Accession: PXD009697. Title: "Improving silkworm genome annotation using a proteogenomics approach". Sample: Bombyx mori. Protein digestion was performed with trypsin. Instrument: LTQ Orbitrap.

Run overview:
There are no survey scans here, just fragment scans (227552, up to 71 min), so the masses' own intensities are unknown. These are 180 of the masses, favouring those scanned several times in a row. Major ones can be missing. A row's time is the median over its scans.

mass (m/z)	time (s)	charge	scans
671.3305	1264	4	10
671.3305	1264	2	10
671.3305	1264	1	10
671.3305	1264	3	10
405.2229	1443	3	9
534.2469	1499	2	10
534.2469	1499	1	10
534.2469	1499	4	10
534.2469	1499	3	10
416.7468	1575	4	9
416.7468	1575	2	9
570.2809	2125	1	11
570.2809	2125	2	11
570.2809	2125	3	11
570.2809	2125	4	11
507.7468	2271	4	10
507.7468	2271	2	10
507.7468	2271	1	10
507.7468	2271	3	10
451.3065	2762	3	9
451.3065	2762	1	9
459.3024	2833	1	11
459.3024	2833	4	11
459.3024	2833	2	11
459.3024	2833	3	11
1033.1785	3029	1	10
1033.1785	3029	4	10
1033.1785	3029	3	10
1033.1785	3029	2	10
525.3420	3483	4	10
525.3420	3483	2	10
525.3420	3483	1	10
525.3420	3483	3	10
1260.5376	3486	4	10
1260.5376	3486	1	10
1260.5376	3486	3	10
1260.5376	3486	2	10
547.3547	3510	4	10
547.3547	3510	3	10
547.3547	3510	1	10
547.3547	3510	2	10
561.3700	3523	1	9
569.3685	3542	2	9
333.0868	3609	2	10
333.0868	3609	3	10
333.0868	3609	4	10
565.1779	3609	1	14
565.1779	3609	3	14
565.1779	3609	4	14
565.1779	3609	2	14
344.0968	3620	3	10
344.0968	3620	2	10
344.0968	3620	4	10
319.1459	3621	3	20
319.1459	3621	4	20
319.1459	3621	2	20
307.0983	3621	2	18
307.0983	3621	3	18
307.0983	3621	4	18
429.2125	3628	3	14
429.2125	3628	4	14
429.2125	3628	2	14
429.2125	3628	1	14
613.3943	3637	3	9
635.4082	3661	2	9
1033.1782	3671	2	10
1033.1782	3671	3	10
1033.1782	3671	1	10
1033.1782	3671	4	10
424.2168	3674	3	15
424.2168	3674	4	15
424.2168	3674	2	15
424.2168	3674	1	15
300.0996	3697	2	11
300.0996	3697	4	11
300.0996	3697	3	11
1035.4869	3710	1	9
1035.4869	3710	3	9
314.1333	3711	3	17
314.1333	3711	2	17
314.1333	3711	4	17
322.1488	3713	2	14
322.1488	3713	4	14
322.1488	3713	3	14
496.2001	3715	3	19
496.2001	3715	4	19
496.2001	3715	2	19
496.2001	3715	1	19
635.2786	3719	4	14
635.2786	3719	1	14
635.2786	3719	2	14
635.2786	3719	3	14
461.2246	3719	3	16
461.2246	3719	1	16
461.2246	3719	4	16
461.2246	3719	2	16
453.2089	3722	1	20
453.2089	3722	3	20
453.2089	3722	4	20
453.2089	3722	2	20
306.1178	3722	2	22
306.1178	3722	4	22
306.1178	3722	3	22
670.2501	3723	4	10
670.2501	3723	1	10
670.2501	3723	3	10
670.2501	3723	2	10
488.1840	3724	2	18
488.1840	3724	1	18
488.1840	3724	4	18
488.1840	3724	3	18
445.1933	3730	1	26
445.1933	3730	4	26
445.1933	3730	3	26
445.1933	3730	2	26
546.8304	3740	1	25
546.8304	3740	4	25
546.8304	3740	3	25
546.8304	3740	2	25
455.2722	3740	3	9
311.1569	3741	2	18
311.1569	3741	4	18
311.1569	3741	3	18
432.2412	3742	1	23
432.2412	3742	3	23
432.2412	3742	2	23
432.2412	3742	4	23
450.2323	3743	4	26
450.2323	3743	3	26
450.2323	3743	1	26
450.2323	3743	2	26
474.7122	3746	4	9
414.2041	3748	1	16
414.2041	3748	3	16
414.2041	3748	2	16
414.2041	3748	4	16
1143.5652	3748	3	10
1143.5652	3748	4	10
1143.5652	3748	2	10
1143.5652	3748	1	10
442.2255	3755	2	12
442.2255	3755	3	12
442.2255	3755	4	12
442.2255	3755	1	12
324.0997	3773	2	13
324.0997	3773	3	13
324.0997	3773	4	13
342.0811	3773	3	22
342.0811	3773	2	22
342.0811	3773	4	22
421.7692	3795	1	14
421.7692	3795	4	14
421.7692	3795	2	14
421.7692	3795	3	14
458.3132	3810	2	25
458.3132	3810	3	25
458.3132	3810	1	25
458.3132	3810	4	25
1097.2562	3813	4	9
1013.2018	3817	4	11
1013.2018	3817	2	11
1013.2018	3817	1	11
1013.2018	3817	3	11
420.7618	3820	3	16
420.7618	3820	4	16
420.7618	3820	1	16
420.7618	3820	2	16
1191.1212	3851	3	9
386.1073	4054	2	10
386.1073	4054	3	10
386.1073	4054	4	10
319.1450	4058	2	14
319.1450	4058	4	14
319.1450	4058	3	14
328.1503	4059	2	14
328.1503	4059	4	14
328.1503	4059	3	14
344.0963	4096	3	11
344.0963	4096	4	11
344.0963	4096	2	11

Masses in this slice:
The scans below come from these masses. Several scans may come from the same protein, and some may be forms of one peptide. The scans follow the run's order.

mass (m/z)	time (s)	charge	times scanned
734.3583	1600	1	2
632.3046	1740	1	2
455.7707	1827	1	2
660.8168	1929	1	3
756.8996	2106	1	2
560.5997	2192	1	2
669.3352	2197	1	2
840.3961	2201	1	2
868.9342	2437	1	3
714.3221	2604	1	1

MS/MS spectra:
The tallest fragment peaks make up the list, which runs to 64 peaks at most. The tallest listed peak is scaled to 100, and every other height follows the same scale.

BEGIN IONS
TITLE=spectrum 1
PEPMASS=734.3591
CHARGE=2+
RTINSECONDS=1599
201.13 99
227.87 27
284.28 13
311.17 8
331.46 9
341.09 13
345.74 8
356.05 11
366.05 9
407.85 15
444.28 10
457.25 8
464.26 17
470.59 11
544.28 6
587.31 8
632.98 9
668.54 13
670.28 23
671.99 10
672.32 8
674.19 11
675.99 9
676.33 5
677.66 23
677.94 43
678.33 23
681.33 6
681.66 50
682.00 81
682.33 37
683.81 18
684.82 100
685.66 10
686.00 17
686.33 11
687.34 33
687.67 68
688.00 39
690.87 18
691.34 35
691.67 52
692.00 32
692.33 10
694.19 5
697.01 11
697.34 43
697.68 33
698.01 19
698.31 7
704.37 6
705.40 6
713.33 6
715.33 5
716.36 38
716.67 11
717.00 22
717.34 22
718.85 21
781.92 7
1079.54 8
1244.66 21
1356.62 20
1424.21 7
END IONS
Annotated peaks: none
Likeliest peptide: none found

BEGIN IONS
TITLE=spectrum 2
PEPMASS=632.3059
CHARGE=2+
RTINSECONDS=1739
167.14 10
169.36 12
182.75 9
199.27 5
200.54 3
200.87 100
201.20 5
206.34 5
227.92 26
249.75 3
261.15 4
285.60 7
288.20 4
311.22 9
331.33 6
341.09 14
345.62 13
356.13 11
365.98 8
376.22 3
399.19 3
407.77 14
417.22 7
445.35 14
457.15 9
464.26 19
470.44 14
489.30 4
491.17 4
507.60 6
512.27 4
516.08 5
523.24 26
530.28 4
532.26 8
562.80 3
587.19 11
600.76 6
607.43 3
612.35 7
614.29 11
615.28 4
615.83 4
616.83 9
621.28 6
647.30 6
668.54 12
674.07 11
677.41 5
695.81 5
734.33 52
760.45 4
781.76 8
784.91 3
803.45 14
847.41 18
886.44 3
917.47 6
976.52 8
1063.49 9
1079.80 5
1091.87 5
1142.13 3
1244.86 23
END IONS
Annotated peaks: 288.20 y2; 647.30 y5; 734.33 y6; 847.41 y7; 1063.49 y9; 530.28 b5; 523.24 y9-18(2+); 399.19 b4-18; 512.27 b5-18
Likeliest peptide: LSSEISDDEIR, 0.99
From: RRM domain-containing protein (692750, A0A8R2C640)

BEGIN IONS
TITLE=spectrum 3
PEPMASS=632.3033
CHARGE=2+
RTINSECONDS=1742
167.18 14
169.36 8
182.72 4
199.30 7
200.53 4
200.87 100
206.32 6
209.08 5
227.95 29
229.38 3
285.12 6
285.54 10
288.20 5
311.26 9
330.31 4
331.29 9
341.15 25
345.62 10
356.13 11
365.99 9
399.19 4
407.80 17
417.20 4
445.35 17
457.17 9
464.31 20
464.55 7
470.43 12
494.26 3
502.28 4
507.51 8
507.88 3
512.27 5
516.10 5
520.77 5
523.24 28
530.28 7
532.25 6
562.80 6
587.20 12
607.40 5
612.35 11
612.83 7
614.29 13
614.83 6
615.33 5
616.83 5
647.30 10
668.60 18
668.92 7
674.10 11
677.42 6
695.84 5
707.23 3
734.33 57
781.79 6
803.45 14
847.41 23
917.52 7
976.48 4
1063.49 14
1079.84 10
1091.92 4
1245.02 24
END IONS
Same precursor as scan 2 and at about the same time. Recurring here: that scan's b5, y2, y5, y6, y7 and y9.
Annotated peaks: 288.20 y2; 647.30 y5; 734.33 y6; 847.41 y7; 1063.49 y9; 532.25 y9(2+); 417.20 b4; 530.28 b5; 523.24 y9-18(2+); 399.19 b4-18; 512.27 b5-18; 502.28 a5
Likeliest peptide: LSSEISDDEIR, 0.99
From: RRM domain-containing protein (692750, A0A8R2C640)

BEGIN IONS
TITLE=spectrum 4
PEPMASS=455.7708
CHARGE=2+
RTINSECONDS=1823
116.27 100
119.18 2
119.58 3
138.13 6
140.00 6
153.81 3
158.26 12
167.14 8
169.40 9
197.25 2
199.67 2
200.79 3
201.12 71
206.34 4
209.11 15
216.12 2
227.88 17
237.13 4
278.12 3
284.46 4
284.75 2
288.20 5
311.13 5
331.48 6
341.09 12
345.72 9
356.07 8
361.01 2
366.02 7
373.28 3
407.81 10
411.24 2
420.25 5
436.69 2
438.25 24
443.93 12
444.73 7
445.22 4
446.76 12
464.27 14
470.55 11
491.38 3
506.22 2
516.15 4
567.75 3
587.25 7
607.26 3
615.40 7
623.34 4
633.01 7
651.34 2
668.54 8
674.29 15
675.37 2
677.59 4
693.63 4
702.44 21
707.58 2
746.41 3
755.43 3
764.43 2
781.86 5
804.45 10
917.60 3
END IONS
Annotated peaks: 373.28 y3; 615.40 y5; 702.44 y6; 420.25 y7(2+); 651.34 b6; 764.43 b7; 411.24 y7-18(2+); 278.12 b3-18; 746.41 b7-18; 623.34 a6; 446.76 precursor-18(2+)
Likeliest peptide: AHSIQ(+0.98)IIK, 0.85; alternatively something else, 0.15
From: 60S ribosomal protein L18a (RpL18A, Q5UAS0)

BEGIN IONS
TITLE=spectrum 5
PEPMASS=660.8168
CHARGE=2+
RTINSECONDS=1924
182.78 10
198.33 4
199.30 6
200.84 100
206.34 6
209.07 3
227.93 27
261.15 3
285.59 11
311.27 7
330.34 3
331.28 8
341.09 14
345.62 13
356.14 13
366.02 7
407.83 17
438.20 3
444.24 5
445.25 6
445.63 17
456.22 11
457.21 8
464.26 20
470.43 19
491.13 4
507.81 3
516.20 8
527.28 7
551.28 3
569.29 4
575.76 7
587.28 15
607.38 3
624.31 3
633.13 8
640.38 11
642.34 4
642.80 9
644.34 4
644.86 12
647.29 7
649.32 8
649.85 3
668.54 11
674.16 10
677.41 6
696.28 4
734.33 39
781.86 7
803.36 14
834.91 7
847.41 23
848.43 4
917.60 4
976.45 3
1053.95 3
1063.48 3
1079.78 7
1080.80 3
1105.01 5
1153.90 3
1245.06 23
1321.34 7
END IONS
Against scan 2, this peptide measures about 57.02 Da heavier. The peaks in common include scan 2's y5, y6, y7 and y9.
Annotated peaks: 647.29 y5; 734.33 y6; 847.41 y7; 976.45 y8; 1063.48 y9; 575.76 y10(2+); 569.29 b6-18
Likeliest peptide: GLSSEISDDEIR, 0.90
From: RRM domain-containing protein (692750, A0A8R2C640)

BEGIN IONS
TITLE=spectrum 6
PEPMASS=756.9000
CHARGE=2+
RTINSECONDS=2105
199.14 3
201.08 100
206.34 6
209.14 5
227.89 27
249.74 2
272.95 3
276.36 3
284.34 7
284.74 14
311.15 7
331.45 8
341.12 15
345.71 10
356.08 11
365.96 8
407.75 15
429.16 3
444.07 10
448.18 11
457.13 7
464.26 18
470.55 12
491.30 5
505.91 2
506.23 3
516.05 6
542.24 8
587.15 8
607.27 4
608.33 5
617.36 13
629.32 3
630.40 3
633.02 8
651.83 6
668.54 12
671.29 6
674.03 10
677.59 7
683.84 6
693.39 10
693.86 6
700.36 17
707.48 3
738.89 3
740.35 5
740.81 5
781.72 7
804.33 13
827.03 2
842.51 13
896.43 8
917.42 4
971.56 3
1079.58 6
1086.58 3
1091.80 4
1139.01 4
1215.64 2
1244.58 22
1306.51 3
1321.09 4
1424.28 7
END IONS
Annotated peaks: 617.36 y5; 842.51 y7; 971.56 y8; 1086.58 y9; 1215.64 y10; 651.83 y11(2+); 700.36 y12(2+); 542.24 b5; 671.29 b6; 896.43 b8; 683.84 b12(2+)
Likeliest peptide: LPSEN(+0.98)EPKPPLYK, 0.90
From: 60S ribosomal protein L18a (RpL18A, Q5UAS0)

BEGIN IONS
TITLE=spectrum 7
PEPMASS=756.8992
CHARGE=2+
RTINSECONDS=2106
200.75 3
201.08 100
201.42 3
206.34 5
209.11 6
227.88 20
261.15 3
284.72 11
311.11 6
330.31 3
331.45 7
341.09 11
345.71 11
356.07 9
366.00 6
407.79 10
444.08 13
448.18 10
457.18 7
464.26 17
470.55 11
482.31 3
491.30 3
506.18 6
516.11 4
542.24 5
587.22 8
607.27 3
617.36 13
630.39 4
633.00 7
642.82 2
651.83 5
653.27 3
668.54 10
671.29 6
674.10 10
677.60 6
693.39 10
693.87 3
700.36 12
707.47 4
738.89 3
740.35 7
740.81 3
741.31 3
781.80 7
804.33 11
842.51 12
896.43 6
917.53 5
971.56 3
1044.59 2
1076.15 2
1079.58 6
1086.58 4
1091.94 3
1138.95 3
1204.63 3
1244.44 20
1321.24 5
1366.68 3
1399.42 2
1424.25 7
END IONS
The same precursor as scan 6 and at about the same time. The peaks in common include that scan's b6, b8, y5, y7, y8, y9, y11(2+) and y12(2+).
Annotated peaks: 617.36 y5; 842.51 y7; 971.56 y8; 1086.58 y9; 651.83 y11(2+); 700.36 y12(2+); 542.24 b5; 671.29 b6; 896.43 b8; 1366.68 b12; 642.82 y11-18(2+); 653.27 b6-18
Likeliest peptide: LPSEN(+0.98)EPKPPLYK, 0.85; alternatively something else, 0.15
From: 60S ribosomal protein L18a (RpL18A, Q5UAS0)

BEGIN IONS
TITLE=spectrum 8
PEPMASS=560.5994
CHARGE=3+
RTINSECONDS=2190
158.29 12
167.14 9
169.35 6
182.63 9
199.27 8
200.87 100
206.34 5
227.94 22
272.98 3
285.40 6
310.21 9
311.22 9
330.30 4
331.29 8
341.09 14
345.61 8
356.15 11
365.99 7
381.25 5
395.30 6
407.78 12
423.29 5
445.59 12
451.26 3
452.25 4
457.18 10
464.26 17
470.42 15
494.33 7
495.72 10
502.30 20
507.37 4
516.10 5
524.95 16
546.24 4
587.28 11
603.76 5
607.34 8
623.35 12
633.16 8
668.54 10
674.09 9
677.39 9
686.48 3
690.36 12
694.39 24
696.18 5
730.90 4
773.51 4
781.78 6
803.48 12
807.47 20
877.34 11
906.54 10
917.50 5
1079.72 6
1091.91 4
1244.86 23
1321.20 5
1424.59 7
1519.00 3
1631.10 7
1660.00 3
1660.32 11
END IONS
Annotated peaks: none
Likeliest peptide: no peptide assigned

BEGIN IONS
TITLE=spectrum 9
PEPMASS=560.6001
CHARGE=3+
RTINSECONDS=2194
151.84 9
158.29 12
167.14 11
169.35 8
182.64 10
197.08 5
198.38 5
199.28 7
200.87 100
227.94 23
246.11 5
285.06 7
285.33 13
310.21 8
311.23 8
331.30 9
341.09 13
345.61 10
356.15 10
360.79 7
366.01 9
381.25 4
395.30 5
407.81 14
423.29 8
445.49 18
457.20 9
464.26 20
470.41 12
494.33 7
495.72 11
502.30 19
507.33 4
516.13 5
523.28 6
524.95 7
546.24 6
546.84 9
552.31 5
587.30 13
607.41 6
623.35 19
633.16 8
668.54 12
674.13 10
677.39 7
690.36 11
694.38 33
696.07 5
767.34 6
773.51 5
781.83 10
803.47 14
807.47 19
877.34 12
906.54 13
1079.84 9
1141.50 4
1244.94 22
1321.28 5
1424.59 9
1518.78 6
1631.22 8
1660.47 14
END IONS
Annotated peaks: none
Likeliest peptide: no peptide assigned

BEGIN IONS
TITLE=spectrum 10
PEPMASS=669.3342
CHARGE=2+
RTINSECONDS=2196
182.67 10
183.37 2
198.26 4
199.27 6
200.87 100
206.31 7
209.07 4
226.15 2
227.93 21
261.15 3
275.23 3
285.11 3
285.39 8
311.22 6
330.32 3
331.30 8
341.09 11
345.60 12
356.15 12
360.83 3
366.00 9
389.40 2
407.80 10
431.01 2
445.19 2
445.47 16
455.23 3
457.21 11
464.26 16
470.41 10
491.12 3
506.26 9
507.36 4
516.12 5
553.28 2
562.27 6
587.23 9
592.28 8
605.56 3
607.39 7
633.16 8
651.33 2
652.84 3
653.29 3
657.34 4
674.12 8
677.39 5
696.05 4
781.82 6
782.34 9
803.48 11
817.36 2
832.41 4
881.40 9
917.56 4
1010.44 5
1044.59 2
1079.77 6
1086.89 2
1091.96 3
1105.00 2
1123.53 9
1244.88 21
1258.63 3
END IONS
Annotated peaks: 506.26 y4; 653.29 y5; 782.34 y6; 881.40 y7; 1010.44 y8; 1123.53 y9; 562.27 y9(2+); 832.41 b7
Likeliest peptide: TILEVEM(+15.99)PFDK, 0.90
From: RRM domain-containing protein (692750, A0A8R2C640)

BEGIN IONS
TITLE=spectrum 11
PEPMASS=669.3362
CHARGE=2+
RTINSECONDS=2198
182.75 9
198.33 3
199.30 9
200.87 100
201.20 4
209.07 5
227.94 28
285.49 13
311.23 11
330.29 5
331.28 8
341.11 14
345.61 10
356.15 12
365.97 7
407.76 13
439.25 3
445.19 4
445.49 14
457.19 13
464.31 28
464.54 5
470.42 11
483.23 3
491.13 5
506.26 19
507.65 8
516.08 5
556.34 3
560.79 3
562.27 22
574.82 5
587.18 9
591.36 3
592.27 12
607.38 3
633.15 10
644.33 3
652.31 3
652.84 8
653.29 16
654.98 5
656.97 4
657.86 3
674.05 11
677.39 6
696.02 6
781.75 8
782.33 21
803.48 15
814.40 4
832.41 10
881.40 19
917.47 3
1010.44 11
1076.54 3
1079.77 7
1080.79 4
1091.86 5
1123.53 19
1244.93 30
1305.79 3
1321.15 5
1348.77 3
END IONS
The same precursor as scan 10 and at about the same time. The peaks in common include that scan's b7, y4, y5, y6, y7, y8, y9 and y9(2+).
Annotated peaks: 506.26 y4; 653.29 y5; 782.33 y6; 881.40 y7; 1010.44 y8; 1123.53 y9; 562.27 y9(2+); 556.34 b5; 832.41 b7; 439.25 b4-18; 814.40 b7-18
Likeliest peptide: TILEVEM(+15.99)PFDK, 0.99
From: RRM domain-containing protein (692750, A0A8R2C640)

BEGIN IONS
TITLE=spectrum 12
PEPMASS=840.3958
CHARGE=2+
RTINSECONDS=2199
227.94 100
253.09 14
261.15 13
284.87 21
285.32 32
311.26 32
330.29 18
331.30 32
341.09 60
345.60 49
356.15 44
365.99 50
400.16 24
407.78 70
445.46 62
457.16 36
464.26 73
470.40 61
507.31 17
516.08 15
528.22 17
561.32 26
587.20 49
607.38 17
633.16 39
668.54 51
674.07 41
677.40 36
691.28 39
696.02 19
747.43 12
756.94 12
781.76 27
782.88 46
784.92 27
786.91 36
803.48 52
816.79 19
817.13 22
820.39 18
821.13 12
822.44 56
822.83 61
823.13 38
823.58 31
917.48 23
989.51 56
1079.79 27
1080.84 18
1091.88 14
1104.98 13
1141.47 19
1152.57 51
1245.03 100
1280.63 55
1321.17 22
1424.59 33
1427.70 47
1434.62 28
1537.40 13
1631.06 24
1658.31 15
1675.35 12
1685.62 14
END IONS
Annotated peaks: 561.32 y5; 989.51 y9; 1152.57 y10; 1280.63 y12; 1427.70 y13; 782.88 y14(2+); 253.09 b2; 400.16 b3; 528.22 b5; 691.28 b6; 1434.62 b13
Likeliest peptide: DHFGAYGEIESIN(+0.98)VK, 0.85; alternatively something else, 0.15
From: RRM domain-containing protein (692750, A0A8R2C640)

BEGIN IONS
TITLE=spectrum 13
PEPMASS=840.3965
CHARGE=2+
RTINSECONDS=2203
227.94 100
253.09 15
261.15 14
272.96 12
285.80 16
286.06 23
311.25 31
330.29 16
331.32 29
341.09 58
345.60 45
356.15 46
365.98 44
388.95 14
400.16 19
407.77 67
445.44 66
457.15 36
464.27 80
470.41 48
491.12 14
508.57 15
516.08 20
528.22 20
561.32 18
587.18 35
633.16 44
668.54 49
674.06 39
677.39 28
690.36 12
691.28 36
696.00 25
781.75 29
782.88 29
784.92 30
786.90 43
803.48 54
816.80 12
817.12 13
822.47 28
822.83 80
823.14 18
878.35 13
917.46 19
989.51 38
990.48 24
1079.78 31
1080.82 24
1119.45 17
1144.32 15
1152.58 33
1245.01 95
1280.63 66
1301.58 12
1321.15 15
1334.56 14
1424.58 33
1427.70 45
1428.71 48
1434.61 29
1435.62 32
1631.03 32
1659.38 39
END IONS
Same precursor as scan 12 and at about the same time. Recurring here: that scan's b6, b13, y5, y9, y10, y12, y13 and y14(2+).
Annotated peaks: 561.32 y5; 690.36 y6; 989.51 y9; 1152.58 y10; 1280.63 y12; 1427.70 y13; 782.88 y14(2+); 253.09 b2; 400.16 b3; 528.22 b5; 691.28 b6; 1119.45 b10; 1434.61 b13; 1301.58 b12-18; 1428.71 y13+i; 1435.62 b13+i
Likeliest peptide: DHFGAYGEIESIN(+0.98)VK, 0.90
From: RRM domain-containing protein (692750, A0A8R2C640)

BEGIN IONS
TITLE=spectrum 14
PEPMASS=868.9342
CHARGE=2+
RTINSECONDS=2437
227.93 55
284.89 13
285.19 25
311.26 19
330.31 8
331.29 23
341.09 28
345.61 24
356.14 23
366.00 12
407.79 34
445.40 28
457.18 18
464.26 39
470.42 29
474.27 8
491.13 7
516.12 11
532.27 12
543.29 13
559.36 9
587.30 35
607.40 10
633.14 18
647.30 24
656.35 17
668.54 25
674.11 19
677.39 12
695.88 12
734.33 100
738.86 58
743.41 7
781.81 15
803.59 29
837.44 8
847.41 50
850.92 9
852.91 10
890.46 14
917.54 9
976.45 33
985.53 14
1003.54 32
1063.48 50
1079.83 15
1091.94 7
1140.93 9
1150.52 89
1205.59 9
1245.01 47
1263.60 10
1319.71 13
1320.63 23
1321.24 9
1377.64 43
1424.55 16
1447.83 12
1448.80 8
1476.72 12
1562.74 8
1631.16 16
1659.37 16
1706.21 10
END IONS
Relative to scan 5, this peptide measures about 416.23 Da heavier. Recurring here: that scan's y5, y6, y7, y8 and y9.
Annotated peaks: 532.27 y4; 647.30 y5; 734.33 y6; 847.41 y7; 976.45 y8; 1063.48 y9; 1150.52 y10; 1263.60 y11; 1377.64 y13; 1476.72 y14; 738.86 y14(2+); 474.27 b5; 890.46 b9; 1003.54 b10; 1205.59 b12; 1320.63 b13; 1562.74 b15; 985.53 b10-18
Likeliest peptide: IFVGGLSSEISDDEIR, 0.99
From: RRM domain-containing protein (692750, A0A8R2C640)

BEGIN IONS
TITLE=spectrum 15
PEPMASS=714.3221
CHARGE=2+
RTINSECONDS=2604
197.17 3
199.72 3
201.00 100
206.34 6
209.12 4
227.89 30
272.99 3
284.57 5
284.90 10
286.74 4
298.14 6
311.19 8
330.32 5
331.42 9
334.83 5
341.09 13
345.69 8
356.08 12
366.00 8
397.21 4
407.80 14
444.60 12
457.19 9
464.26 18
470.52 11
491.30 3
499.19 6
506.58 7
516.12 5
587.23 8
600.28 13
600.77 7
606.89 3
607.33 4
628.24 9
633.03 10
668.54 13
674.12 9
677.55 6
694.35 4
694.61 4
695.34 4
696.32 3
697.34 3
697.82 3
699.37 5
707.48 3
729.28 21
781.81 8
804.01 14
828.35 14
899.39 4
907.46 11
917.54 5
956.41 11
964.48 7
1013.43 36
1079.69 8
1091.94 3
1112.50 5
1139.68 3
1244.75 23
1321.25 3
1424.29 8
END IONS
Annotated peaks: 499.19 y3; 628.24 y4; 729.28 y5; 828.35 y6; 899.39 y7; 956.41 y8; 1013.43 y9; 1112.50 y10; 699.37 b8; 298.14 b3-18; 397.21 b4-18
Likeliest peptide: DLSVGGAVTQ[+0.9840]C[+58.0055]YR, 0.90
From: a variant or close relative of 60S ribosomal protein L18a (RpL18A, Q5UAS0)

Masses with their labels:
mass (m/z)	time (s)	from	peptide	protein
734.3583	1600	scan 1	unlabelled	-
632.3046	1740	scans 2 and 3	LSSEISDDEIR	RRM domain-containing protein (A0A8R2C640)
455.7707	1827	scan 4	AHSIQ(+0.98)IIK	RpL18A
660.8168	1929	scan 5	GLSSEISDDEIR	RRM domain-containing protein (A0A8R2C640)
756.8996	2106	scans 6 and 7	LPSEN(+0.98)EPKPPLYK	RpL18A
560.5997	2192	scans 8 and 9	unlabelled	-
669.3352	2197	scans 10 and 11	TILEVEM(+15.99)PFDK	RRM domain-containing protein (A0A8R2C640)
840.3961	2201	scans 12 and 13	DHFGAYGEIESIN(+0.98)VK	RRM domain-containing protein (A0A8R2C640)
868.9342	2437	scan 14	IFVGGLSSEISDDEIR	RRM domain-containing protein (A0A8R2C640)
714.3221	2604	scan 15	DLSVGGAVTQ[+0.9840]C[+58.0055]YR	a variant or close relative of RpL18A

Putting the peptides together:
- Scans 2, 3, 5, 10, 11, 12, 13 and 14: 5 peptides of RRM domain-containing protein (692750, A0A8R2C640). These scans cover residues 61-75, 125-140 and 148-158 of its 324 residues.
- Scans 4, 6, 7 and 15: 3 peptides of 60S ribosomal protein L18a (RpL18A, Q5UAS0) or of its close relatives.